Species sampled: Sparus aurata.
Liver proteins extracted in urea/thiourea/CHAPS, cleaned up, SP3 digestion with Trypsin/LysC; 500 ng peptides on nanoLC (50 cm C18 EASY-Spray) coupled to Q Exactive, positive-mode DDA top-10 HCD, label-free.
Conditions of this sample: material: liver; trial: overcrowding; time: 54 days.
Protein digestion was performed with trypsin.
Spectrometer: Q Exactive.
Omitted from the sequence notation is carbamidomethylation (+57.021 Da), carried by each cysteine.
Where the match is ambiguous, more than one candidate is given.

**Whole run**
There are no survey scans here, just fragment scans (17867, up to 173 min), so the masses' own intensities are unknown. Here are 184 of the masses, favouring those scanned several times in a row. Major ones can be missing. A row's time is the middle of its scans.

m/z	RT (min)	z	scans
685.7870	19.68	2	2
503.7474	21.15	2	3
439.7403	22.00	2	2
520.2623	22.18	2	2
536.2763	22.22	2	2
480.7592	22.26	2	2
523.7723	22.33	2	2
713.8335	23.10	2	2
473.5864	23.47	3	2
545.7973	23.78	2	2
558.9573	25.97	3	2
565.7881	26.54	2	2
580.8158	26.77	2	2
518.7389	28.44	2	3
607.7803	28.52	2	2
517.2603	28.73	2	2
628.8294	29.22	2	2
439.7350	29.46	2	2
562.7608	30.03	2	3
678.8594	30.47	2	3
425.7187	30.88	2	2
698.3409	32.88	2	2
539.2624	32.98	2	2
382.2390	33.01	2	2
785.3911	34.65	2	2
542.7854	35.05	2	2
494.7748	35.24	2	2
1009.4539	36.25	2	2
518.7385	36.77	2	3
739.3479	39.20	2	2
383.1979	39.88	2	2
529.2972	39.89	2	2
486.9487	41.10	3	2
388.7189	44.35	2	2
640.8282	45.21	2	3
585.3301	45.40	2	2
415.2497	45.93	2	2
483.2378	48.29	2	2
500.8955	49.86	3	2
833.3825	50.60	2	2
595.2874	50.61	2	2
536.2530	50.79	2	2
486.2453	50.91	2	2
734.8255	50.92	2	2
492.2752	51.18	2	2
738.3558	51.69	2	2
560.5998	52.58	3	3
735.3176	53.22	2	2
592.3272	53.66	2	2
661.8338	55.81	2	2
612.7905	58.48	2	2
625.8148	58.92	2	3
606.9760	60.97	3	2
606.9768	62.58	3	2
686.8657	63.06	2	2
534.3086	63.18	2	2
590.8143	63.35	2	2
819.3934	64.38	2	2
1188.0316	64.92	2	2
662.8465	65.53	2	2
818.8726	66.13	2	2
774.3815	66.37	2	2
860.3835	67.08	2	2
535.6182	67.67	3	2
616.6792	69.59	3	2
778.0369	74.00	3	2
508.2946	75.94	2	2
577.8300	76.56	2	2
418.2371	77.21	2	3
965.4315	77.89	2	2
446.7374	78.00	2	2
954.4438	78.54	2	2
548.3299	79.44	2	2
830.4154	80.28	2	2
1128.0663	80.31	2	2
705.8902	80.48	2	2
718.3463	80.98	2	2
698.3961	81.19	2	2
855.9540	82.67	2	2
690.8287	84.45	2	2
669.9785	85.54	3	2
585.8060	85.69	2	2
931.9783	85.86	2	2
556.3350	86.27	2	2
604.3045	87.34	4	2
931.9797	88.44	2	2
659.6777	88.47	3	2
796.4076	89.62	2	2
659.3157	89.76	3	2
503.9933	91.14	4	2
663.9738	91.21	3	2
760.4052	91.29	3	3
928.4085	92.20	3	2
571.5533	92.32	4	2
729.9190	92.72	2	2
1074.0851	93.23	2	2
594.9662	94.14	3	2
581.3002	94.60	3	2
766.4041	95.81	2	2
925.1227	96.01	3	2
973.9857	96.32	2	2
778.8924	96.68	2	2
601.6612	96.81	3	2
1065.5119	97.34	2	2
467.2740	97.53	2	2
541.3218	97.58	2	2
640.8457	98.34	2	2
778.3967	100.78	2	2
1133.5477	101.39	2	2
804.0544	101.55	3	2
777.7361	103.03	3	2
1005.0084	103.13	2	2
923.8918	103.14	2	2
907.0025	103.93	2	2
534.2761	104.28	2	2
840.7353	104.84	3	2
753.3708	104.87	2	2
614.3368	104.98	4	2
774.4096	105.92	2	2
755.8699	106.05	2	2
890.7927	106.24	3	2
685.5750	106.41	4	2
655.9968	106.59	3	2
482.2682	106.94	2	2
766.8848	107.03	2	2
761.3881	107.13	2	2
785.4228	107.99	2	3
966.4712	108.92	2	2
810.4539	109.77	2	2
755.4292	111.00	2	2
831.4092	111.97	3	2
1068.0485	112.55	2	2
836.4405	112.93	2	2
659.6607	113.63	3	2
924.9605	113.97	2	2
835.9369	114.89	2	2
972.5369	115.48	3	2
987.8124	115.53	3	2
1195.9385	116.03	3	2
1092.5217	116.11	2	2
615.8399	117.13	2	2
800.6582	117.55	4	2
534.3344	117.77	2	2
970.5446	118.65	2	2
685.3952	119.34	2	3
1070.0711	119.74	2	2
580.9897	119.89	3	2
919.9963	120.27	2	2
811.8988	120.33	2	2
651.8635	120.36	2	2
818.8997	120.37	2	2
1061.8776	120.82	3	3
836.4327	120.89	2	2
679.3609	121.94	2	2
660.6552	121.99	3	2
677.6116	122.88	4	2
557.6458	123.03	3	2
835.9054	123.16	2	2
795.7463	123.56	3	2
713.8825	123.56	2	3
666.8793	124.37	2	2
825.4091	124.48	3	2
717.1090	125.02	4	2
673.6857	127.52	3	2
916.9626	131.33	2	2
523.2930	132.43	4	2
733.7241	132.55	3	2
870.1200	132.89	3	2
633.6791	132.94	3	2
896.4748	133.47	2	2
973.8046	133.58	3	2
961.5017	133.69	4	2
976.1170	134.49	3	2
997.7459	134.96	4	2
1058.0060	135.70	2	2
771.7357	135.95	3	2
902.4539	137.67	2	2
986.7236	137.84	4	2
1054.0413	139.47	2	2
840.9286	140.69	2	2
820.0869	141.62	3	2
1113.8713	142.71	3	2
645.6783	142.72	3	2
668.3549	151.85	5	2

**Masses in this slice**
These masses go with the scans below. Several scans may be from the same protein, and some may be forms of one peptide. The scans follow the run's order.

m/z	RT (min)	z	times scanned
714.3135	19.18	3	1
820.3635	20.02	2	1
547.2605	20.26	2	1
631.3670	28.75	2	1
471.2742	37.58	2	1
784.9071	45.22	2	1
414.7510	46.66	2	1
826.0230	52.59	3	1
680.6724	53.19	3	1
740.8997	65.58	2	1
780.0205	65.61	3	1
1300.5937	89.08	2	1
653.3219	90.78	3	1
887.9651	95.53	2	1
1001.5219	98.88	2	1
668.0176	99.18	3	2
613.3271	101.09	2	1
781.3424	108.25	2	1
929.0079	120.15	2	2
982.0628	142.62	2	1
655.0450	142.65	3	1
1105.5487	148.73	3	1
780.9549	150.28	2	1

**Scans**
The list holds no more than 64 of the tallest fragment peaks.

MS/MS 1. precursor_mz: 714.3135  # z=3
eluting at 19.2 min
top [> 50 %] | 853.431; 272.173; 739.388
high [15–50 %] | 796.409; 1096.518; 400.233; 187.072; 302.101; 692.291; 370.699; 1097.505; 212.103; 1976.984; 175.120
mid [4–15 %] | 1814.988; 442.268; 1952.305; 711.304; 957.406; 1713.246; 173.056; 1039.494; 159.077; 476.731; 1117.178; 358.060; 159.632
Peak identities: 175.120 is y1, 272.173 is y2, 400.233 is y3, 739.388 is y6, 796.409 is y7, 853.431 is y8, 1039.494 is y10, 1096.518 is y11, 173.056 is b2, 302.101 is b3, 159.077 is internal-GE-CO, 187.072 is internal-GE, 212.103 is internal-PN
Rank 1: DGEEDKENQGGEGGPNQQPR
Match confidence: 90%
Competing matches: none close

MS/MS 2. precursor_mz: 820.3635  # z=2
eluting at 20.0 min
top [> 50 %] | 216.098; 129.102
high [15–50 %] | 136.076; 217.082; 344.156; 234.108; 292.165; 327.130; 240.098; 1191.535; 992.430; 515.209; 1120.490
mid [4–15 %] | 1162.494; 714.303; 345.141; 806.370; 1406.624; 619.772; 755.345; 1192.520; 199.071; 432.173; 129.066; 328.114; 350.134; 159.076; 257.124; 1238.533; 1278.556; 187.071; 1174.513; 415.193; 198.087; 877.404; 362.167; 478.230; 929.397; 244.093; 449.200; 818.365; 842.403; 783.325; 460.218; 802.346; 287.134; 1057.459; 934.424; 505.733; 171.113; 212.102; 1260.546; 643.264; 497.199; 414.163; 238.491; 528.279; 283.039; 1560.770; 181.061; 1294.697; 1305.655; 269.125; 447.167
Peak identities: 234.108 is y2, 362.167 is y3, 449.200 is y4, 1162.494 is y12, 187.071 is b2, 350.134 is b3, 478.230 is b4, 806.370 is b8, 877.404 is b9, 992.430 is b10, 1120.490 is b11, 1191.535 is b12, 1278.556 is b13, 1406.624 is b14, 216.098 is y2-H2O, 217.082 is y2-NH3, 344.156 is y3-H2O, 345.141 is y3-NH3, 432.173 is y4-NH3, 460.218 is b4-H2O, 1260.546 is b13-H2O, 159.076 is a2, 244.093 is internal-DQ, 257.124 is internal-QQ, 269.125 is internal-QAS-H2O, 287.134 is internal-QAS, 292.165 is internal-YK, 415.193 is internal-QASQ, 515.209 is internal-PSGSAD, 136.076 is immonium Y
Rank 1: GEYKPSGSADQASQQS
Match confidence: 99%
Competing matches: none close

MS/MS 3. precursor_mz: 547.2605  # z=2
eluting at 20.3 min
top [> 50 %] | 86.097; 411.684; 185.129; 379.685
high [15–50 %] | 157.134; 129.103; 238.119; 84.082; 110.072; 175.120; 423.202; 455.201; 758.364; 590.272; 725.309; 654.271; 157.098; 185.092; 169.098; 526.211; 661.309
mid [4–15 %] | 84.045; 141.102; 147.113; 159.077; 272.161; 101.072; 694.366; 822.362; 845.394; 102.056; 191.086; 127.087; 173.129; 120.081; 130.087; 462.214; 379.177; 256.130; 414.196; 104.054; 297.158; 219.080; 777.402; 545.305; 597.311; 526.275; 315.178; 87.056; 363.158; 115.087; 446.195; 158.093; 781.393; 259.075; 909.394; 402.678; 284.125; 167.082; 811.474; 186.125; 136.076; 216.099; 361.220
Peak identities: 175.120 is y1, 379.177 is y3, 526.211 is y4, 654.271 is y5, 725.309 is y6, 363.158 is y6++, 822.362 is y7, 411.684 is y7++, 909.394 is y8, 455.201 is y8++, 185.129 is b2, 272.161 is b3, 158.093 is y1-NH3, 315.178 is y3-CH4SO, 462.214 is y4-CH4SO, 590.272 is y5-CH4SO, 661.309 is y6-CH4SO, 758.364 is y7-CH4SO, 379.685 is y7-CH4SO++, 845.394 is y8-CH4SO, 423.202 is y8-CH4SO++, 446.195 is y8-H2O++, 157.134 is a2, 141.102 is internal-PA-CO, 157.098 is internal-SP-CO, 159.077 is internal-AS, 167.082 is internal-SP-H2O, 169.098 is internal-PA, 185.092 is internal-SP, 238.119 is internal-ASP-H2O, 256.130 is internal-ASP, 297.158 is internal-PAQ, 84.045 is immonium Q-NH3, 86.097 is immonium L/I, 101.072 is immonium Q, 104.054 is immonium M
Rank 1: LASPAQM(+15.99)GM(+15.99)R
Match confidence: 99%
Competing matches: none close

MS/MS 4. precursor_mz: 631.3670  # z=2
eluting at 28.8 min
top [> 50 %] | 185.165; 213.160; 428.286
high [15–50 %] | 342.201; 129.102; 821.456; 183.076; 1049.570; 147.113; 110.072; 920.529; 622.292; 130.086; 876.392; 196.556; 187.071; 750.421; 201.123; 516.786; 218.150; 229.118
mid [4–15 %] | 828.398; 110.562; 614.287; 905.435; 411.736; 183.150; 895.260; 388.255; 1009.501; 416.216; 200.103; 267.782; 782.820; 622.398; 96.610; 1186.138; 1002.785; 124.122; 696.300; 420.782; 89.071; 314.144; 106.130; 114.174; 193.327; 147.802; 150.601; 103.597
Peak identities: 147.113 is y1, 218.150 is y2, 428.286 is y4, 750.421 is y7, 821.456 is y8, 920.529 is y9, 1049.570 is y10, 213.160 is b2, 342.201 is b3, 129.102 is y1-H2O, 130.086 is y1-NH3, 201.123 is y2-NH3, 185.165 is a2, 229.118 is internal-VE, 110.072 is immonium H
Rank 1: IVEVAANHPLAK
Match confidence: 99%
Competing matches: none close

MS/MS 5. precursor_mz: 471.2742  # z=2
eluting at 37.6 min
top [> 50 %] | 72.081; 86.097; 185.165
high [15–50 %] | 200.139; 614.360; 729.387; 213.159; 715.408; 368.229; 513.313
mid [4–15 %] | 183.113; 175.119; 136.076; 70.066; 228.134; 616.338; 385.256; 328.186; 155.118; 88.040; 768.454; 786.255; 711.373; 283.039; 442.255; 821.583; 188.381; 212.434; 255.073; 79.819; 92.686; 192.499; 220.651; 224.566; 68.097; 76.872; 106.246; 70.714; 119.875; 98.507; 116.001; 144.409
Peak identities: 175.119 is y1, 385.256 is y3, 513.313 is y5, 614.360 is y6, 729.387 is y7, 213.159 is b2, 328.186 is b3, 368.229 is y3-NH3, 711.373 is y7-H2O, 185.165 is a2, 70.066 is immonium P, 72.081 is immonium V, 86.097 is immonium L/I, 88.040 is immonium D
Rank 1: VLDTGAPIR
Match confidence: 99%
Competing matches: none close

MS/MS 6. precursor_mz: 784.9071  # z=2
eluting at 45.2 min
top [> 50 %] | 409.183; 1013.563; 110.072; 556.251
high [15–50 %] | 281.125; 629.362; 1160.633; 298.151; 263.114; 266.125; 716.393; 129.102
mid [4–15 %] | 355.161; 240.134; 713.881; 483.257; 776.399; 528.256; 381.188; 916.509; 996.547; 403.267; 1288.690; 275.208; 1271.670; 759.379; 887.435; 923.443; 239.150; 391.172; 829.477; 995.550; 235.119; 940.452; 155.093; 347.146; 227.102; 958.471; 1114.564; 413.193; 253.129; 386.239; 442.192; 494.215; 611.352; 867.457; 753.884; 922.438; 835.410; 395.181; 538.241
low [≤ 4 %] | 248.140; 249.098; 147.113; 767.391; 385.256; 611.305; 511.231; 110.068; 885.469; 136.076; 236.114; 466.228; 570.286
Peak identities: 147.113 is y1, 275.208 is y2, 403.267 is y3, 629.362 is y5, 716.393 is y6, 829.477 is y7, 916.509 is y8, 1013.563 is y9, 1160.633 is y10, 1288.690 is y11, 281.125 is b2, 409.183 is b3, 556.251 is b4, 940.452 is b8, 129.102 is y1-H2O, 385.256 is y3-H2O, 386.239 is y3-NH3, 611.352 is y5-H2O, 995.550 is y9-H2O, 1271.670 is y11-NH3, 263.114 is b2-H2O, 391.172 is b3-H2O, 538.241 is b4-H2O, 835.410 is b7-H2O, 922.438 is b8-H2O, 253.129 is a2, 381.188 is a3, 528.256 is a4, 776.399 is parent-NH3++, 227.102 is internal-PE, 266.125 is internal-HQ, 355.161 is internal-PEQ, 413.193 is internal-HQF, 442.192 is internal-SPEQ, 483.257 is internal-PEQK, 611.305 is internal-PSLSPE, 110.072 is immonium H
Rank 1: (+42.01)-THQFPSLSPEQKK
Match confidence: 99%
Competing matches: none close

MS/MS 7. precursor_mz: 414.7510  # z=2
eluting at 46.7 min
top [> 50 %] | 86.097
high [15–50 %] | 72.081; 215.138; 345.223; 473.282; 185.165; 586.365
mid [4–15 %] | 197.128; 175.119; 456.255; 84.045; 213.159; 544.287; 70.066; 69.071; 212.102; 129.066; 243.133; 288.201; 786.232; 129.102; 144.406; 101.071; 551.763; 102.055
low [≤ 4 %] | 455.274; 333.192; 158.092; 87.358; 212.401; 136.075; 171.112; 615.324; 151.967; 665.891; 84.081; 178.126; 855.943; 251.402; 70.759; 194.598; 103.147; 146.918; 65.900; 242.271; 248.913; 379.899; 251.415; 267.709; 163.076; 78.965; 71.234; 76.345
Peak identities: 175.119 is y1, 288.201 is y2, 345.223 is y3, 473.282 is y4, 586.365 is y5, 243.133 is b2, 158.092 is y1-NH3, 455.274 is y4-H2O, 456.255 is y4-NH3, 102.055 is a1, 215.138 is a2, 171.112 is internal-GL, 84.045 is immonium E-H2O, 86.097 is immonium L/I, 101.071 is immonium Q
Rank 1: EIIQGLR
Match confidence: 90%
Competing matches: none close

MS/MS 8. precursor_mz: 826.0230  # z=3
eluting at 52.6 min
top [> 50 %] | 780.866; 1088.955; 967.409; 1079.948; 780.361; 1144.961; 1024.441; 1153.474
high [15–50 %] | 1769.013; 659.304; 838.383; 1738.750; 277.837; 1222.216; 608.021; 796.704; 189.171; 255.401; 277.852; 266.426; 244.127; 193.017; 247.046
Peak identities: 659.304 is y10++, 780.361 is y12++, 1024.441 is y16++, 1088.955 is y17++, 1153.474 is y18++, 1079.948 is y17-H2O++, 1144.961 is y18-NH3++, 780.866 is y12++ isotope
Rank 1: AVEEDEEDLEENEEDEQIRR
Match confidence: 90%
Competing matches: none close

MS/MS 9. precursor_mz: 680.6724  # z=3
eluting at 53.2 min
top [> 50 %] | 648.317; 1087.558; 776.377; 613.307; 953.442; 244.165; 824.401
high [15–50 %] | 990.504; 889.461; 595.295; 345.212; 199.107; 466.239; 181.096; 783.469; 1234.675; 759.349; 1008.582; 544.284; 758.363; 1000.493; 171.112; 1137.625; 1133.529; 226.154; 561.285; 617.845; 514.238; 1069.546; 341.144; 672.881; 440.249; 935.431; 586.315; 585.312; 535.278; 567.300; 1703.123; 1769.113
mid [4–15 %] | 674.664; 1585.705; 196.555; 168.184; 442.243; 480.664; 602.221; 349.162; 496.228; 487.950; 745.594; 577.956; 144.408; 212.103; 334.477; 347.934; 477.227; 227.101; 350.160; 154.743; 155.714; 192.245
Peak identities: 244.165 is y2, 345.212 is y3, 561.285 is y5, 648.317 is y6, 776.377 is y7, 889.461 is y8, 990.504 is y9, 1087.558 is y10, 544.284 is y10++, 466.239 is b5, 613.307 is b6, 824.401 is b8, 953.442 is b9, 477.227 is b9++, 226.154 is y2-H2O, 758.363 is y7-H2O, 759.349 is y7-NH3, 1069.546 is y10-H2O, 535.278 is y10-H2O++, 595.295 is b6-H2O, 935.431 is b9-H2O, 1133.529 is b11-H2O, 585.312 is a6, 674.664 is parent-H2O+++, 171.112 is internal-PT-CO, 181.096 is internal-PT-H2O, 199.107 is internal-PT, 212.103 is internal-PN, 227.101 is internal-EP, 341.144 is internal-PNE, 440.249 is internal-PTLQ
Rank 1: VGAHTFPNEPTLQSTDTPK
Match confidence: 99%
Competing matches: none close

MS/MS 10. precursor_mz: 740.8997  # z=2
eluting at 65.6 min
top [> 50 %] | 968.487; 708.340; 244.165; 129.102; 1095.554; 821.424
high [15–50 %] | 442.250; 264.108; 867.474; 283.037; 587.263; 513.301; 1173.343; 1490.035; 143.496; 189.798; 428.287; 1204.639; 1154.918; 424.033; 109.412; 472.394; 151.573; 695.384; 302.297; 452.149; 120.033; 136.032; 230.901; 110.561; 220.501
Peak identities: 708.340 is y7, 821.424 is y8, 968.487 is y9, 513.301 is b5
Rank 1: KAEAIFIGGGNTFR
Match confidence: 60%
Competing matches: none close

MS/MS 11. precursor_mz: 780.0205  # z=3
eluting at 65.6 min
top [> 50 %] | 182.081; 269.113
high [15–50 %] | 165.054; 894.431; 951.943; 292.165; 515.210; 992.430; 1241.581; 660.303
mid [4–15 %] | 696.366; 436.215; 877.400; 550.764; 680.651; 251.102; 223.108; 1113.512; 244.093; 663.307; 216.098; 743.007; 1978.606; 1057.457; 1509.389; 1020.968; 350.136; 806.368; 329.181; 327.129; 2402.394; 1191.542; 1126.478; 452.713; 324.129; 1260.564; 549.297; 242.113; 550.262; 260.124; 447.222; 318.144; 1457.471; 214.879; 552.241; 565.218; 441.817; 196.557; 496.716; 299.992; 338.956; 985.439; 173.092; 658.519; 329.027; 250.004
Compared with scan 2, the neutral mass is about 698.33 Da heavier. The peaks in common include that scan's b3, b8, b9, b10 and b12.
Peak identities: 182.081 is y1, 269.113 is y2, 350.136 is b3, 806.368 is b8, 877.400 is b9, 992.430 is b10, 496.716 is b10++, 1191.542 is b12, 251.102 is y2-H2O, 552.241 is b11-NH3++, 1260.564 is b13-H2O, 216.098 is internal-GSA, 242.113 is internal-PSG, 260.124 is internal-TAS, 329.181 is internal-QSL, 515.210 is internal-PSGSAD
Rank 1: GEYKPSGSADQASQQSLYTASY
Match confidence: 90%
Competing matches: none close

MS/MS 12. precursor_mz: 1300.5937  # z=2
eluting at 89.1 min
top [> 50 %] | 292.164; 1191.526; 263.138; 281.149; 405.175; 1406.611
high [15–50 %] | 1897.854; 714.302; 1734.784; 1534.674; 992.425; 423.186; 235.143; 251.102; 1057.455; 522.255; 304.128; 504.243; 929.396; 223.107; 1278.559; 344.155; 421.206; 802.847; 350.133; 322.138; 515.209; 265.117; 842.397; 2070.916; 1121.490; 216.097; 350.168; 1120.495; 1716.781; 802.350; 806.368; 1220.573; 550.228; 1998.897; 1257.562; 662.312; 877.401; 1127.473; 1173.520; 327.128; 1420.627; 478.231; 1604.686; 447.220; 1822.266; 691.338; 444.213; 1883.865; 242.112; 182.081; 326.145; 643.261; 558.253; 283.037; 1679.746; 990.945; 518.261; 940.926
Relative to scan 11, this peptide measures about 262.13 Da heavier. Shared peaks include that scan's b3, b8, b9, b10, b12 and y1.
Peak identities: 182.081 is y1, 281.149 is y2, 444.213 is y3, 350.133 is b3, 478.231 is b4, 662.312 is b6, 806.368 is b8, 877.401 is b9, 992.425 is b10, 1120.495 is b11, 1191.526 is b12, 1278.559 is b13, 1406.611 is b14, 1534.674 is b15, 1734.784 is b17, 1897.854 is b18, 1998.897 is b19, 263.138 is y2-H2O, 558.253 is b5-NH3, 1173.520 is b12-H2O, 1604.686 is b16-NH3, 802.350 is b16-H2O++, 802.847 is b16-NH3++, 1716.781 is b17-H2O, 940.926 is b18-NH3++, 990.945 is b19-H2O++, 322.138 is a3, 216.097 is internal-SQ, 223.107 is internal-SY-CO, 242.112 is internal-PSG, 251.102 is internal-SY, 265.117 is internal-YT, 292.164 is internal-YK, 326.145 is internal-SQQ-H2O, 344.155 is internal-SQQ, 350.168 is internal-SYV, 421.206 is internal-EYK, 423.186 is internal-YTAS, 515.209 is internal-PSGSAD, 518.261 is internal-EYKP, 1121.490 is b11 isotope
Rank 1: GEYKPSGSADQASQQSLYTASYVY
Match confidence: 99%
Competing matches: none close

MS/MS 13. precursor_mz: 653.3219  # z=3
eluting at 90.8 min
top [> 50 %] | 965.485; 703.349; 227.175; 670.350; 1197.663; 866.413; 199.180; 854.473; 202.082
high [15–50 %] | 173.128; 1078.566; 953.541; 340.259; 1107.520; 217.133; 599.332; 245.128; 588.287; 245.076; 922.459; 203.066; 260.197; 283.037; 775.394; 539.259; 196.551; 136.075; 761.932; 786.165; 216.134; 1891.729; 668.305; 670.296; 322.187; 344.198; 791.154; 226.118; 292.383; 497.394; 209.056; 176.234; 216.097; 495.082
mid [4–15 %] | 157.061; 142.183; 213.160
Peak identities: 260.197 is y2, 670.350 is y6, 854.473 is y8, 953.541 is y9, 1197.663 is y11, 599.332 is y11++, 173.128 is a2, 322.187 is internal-AIH, 344.198 is internal-PFV
Rank 1: ISNSDEDPFVAIHADSKL
Match confidence: 90%
Competing matches: none close

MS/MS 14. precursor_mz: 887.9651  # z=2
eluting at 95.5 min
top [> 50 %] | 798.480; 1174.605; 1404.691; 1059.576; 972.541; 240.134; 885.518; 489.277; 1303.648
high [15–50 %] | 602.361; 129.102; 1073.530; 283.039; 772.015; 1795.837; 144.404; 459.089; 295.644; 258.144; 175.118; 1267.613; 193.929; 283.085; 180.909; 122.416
Peak identities: 175.118 is y1, 489.277 is y4, 602.361 is y5, 798.480 is y7, 885.518 is y8, 972.541 is y9, 1059.576 is y10, 1174.605 is y11, 1303.648 is y12, 1404.691 is y13, 258.144 is b3, 240.134 is b3-H2O
Rank 1: GLSLTEDSSSPVISNLR
Match confidence: 99%
Competing matches: none close

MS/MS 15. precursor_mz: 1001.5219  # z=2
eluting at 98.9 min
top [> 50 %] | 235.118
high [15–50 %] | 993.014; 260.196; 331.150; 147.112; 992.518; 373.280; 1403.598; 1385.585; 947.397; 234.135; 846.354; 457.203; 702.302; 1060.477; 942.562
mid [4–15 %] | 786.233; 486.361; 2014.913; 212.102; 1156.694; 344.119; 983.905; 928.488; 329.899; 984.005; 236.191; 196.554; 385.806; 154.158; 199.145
Peak identities: 147.112 is y1, 260.196 is y2, 373.280 is y3, 486.361 is y4, 942.562 is y8, 1156.694 is y10, 235.118 is b2, 846.354 is b7, 947.397 is b8, 1060.477 is b9, 1403.598 is b12, 702.302 is b12++, 331.150 is b3-H2O, 1385.585 is b12-H2O, 992.518 is parent-H2O++, 993.014 is parent-NH3++, 212.102 is internal-PN, 344.119 is internal-NND, 457.203 is internal-INND
Rank 1: HPNYNGYTINNDILLIK
Match confidence: 99%
Competing matches: none close

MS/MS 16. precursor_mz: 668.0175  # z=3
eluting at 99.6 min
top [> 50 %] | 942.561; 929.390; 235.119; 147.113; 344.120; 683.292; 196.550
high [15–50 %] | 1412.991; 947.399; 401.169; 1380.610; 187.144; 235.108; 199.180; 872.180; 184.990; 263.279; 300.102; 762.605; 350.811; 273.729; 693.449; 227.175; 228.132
Same neutral mass as scan 15, at another charge. Recurring here: scan 15's b2, b8, y1 and y8.
Peak identities: 147.113 is y1, 187.144 is y3++, 942.561 is y8, 235.119 is b2, 683.292 is b6, 947.399 is b8, 929.390 is b8-H2O, 199.180 is internal-IL-CO, 227.175 is internal-IL, 228.132 is internal-IN, 344.120 is internal-NND
Rank 1: HPNYNGYTINNDILLIK
Match confidence: 90%
Competing matches: none close

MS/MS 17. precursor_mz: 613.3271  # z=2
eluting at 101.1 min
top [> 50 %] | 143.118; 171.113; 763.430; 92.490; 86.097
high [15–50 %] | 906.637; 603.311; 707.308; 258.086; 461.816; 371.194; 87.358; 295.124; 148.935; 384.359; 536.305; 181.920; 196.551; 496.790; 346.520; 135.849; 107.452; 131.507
Peak identities: 536.305 is y4, 763.430 is y6, 171.113 is b2, 143.118 is a2, 371.194 is internal-QEL, 86.097 is immonium L/I
Rank 1: VAEYVQELFK
Match confidence: 90%
Competing matches: none close

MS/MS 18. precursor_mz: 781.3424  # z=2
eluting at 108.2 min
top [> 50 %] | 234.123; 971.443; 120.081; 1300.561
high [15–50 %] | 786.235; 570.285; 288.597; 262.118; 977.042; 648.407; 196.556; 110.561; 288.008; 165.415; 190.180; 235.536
Peak identities: 971.443 is y8, 1300.561 is y11, 262.118 is b2, 234.123 is a2, 120.081 is immonium F
Rank 1: NFDDVYDSWSSVK
Match confidence: 60%
Competing matches: none close

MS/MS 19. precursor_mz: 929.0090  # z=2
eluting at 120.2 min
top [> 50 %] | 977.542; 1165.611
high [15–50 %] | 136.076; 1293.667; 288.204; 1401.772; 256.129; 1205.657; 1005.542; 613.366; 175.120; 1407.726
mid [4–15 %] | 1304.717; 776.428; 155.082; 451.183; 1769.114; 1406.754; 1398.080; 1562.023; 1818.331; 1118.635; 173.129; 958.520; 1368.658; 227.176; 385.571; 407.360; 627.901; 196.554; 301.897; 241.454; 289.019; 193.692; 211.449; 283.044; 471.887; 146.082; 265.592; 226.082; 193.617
Peak identities: 175.120 is y1, 288.204 is y2, 613.366 is y5, 776.428 is y6, 1005.542 is y8, 1118.635 is y9, 1205.657 is y10, 1304.717 is y11, 1401.772 is y12, 173.129 is a2, 256.129 is internal-PGT, 136.076 is immonium Y
Rank 1: SLPGTPVSITQYPIDLR
Match confidence: 99%
Competing matches: none close

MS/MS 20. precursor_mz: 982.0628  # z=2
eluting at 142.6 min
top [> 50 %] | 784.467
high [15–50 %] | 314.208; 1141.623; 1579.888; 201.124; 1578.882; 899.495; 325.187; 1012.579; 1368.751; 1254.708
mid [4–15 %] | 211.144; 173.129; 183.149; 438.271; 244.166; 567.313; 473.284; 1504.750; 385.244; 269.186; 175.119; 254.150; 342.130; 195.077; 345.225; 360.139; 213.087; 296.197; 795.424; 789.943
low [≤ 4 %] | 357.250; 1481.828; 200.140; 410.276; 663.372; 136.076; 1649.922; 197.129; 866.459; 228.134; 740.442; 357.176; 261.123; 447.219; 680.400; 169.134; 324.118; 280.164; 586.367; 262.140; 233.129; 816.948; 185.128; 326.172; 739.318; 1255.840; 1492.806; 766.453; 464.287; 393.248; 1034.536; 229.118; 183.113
Peak identities: 175.119 is y1, 345.225 is y3, 473.284 is y4, 586.367 is y5, 784.467 is y7, 899.495 is y8, 1012.579 is y9, 1141.623 is y10, 1254.708 is y11, 1368.751 is y12, 1481.828 is y13, 1578.882 is y14, 789.943 is y14++, 1649.922 is y15, 201.124 is b2, 314.208 is b3, 385.244 is b4, 766.453 is y7-H2O, 816.948 is y15-NH3++, 183.113 is b2-H2O, 296.197 is b3-H2O, 464.287 is b5-H2O, 173.129 is a2, 357.250 is a4, 183.149 is internal-PL-CO, 185.128 is internal-LA, 200.140 is internal-LN-CO, 211.144 is internal-PL, 213.087 is internal-DP, 228.134 is internal-LN, 229.118 is internal-ID, 325.187 is internal-PLN, 326.172 is internal-IDP, 357.176 is internal-NLE, 438.271 is internal-PLNL, 567.313 is internal-PLNLE, 680.400 is internal-PLNLEI, 1579.888 is y14 isotope
Rank 1: SLLAPLNLEIDPTIQAVR
Match confidence: 99%
Competing matches: none close

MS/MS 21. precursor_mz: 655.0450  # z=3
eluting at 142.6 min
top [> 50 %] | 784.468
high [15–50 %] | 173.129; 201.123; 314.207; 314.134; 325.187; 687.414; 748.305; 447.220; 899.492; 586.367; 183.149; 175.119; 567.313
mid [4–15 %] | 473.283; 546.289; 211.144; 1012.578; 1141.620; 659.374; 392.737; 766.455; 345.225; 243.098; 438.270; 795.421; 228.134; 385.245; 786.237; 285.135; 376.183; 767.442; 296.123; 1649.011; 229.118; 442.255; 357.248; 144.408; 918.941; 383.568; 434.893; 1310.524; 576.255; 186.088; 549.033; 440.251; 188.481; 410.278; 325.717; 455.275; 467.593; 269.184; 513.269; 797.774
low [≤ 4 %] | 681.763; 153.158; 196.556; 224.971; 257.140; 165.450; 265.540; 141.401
Same neutral mass as scan 20, at another charge and at about the same time. Shared peaks include that scan's y1, y3, y4, y5, y7, y8, y9 and y10.
Peak identities: 175.119 is y1, 345.225 is y3, 473.283 is y4, 586.367 is y5, 687.414 is y6, 784.468 is y7, 392.737 is y7++, 899.492 is y8, 1012.578 is y9, 1141.620 is y10, 201.123 is b2, 314.207 is b3, 385.245 is b4, 455.275 is y4-H2O, 766.455 is y7-H2O, 767.442 is y7-NH3, 173.129 is a2, 357.248 is a4, 183.149 is internal-PL-CO, 211.144 is internal-PL, 228.134 is internal-LN, 229.118 is internal-ID, 296.123 is internal-DPT-H2O, 314.134 is internal-DPT, 325.187 is internal-PLN, 438.270 is internal-PLNL, 440.251 is internal-PTIQ, 567.313 is internal-PLNLE
Rank 1: SLLAPLNLEIDPTIQAVR
Match confidence: 99%
Competing matches: none close
Probable second peptide in the scan: HFSGFGDISTNAAIVANDK, charge 3, m/z 655.32; its peaks: 285.135 is b2, 376.183 is y3, 447.220 is y4, 546.289 is y5, 576.255 is b5, 659.374 is y6, 748.305 is b7

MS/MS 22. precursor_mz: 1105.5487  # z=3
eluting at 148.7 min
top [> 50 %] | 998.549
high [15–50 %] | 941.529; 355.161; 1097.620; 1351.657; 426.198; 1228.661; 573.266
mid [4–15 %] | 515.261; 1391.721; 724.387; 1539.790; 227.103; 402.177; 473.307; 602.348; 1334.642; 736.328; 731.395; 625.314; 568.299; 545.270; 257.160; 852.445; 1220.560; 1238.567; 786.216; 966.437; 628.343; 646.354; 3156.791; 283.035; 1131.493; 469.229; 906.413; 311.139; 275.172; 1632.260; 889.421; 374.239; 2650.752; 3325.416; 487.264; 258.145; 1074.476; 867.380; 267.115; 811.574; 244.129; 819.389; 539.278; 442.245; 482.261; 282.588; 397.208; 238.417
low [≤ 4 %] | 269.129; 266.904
Peak identities: 275.172 is y2, 374.239 is y3, 473.307 is y4, 602.348 is y5, 731.395 is y6, 941.529 is y8, 998.549 is y9, 1097.620 is y10, 1228.661 is y11, 1391.721 is y12, 646.354 is b6, 1238.567 is b12, 1351.657 is b13, 257.160 is y2-H2O, 258.145 is y2-NH3, 402.177 is b4-H2O, 515.261 is b5-H2O, 628.343 is b6-H2O, 1220.560 is b12-H2O, 227.103 is internal-PE, 311.139 is internal-FY, 355.161 is internal-PEQ, 397.208 is internal-DALP, 426.198 is internal-PEQA, 469.229 is internal-PIEE, 568.299 is internal-PIEEV, 573.266 is internal-PEQAF, 736.328 is internal-PEQAFY
Rank 1: GFQSILGGEYDALPEQAFYMVGPIEEVVQK
Match confidence: 90%
Competing matches: none close

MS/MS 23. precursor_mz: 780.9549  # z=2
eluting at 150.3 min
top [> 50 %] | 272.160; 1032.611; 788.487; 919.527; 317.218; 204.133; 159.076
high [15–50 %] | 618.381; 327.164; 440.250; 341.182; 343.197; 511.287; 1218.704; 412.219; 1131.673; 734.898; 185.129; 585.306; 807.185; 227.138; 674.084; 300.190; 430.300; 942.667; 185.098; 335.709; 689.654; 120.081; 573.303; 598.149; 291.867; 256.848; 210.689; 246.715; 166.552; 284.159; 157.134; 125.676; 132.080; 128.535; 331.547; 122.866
Peak identities: 204.133 is y2, 317.218 is y3, 430.300 is y4, 618.381 is y6, 788.487 is y8, 919.527 is y9, 1032.611 is y10, 1131.673 is y11, 1218.704 is y12, 159.076 is b2, 272.160 is b3, 343.197 is b4, 300.190 is y3-NH3, 412.219 is b5-H2O, 511.287 is b6-H2O, 157.134 is internal-AL-CO, 185.129 is internal-AL
Rank 1: SALASVIMGLSTILGK
Match confidence: 99%
Competing matches: none close

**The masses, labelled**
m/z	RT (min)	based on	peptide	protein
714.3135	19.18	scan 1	DGEEDKENQGGEGGPNQQPR	YBX1
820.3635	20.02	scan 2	GEYKPSGSADQASQQS	aldob
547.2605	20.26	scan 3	LASPAQM(+15.99)GM(+15.99)R	CTRB2
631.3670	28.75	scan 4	IVEVAANHPLAK	AB hydrolase-1 domain-containing protein (A0A671WL38)
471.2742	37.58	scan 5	VLDTGAPIR	ATP5F1B
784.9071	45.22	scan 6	(+42.01)-THQFPSLSPEQKK	aldob
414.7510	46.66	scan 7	EIIQGLR	GFPT1
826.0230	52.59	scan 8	AVEEDEEDLEENEEDEQIRR	psmg1
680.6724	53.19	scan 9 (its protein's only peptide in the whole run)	VGAHTFPNEPTLQSTDTPK	ATP8 (rests on one peptide)
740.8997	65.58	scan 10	KAEAIFIGGGNTFR (uncertain)	si:dkey-69o16.5, if the peptide is right
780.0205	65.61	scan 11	GEYKPSGSADQASQQSLYTASY	aldob
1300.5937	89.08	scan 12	GEYKPSGSADQASQQSLYTASYVY	aldob
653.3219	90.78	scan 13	ISNSDEDPFVAIHADSKL	Alpha-amylase (A0A671YDE8)
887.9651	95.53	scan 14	GLSLTEDSSSPVISNLR	Zgc:171452 (A0A671YRD9)
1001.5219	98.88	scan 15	HPNYNGYTINNDILLIK	CTRB2
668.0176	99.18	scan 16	HPNYNGYTINNDILLIK	CTRB2
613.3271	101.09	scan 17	VAEYVQELFK	Zgc:152830 (A0A671U9K6)
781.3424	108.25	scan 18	NFDDVYDSWSSVK (uncertain)	GLA, if the peptide is right
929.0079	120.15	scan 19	SLPGTPVSITQYPIDLR	AMPD2
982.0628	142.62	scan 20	SLLAPLNLEIDPTIQAVR	Cytoskeletal type II keratin 8 (A0A1S6JYS2)
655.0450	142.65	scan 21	SLLAPLNLEIDPTIQAVR	Cytoskeletal type II keratin 8 (A0A1S6JYS2)
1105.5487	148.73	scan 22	GFQSILGGEYDALPEQAFYMVGPIEEVVQK	ATP5F1B
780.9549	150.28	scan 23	SALASVIMGLSTILGK	PPP2R1B

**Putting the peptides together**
- Scans 2, 6, 11 and 12: 4 peptides of Fructose-bisphosphate aldolase B (aldob, P53447). These scans cover residues 2-14 and 341-364 of its 364 residues.
- Scans 3, 15 and 16: 2 peptides of chymotrypsin (CTRB2, A0A671VC77). These scans cover residues 137-163 of its 291 residues.
- Scans 5 and 22: 2 peptides of ATP synthase subunit beta (ATP5F1B, A0A671YXY2). These scans cover residues 138-146 and 503-532 of its 541 residues.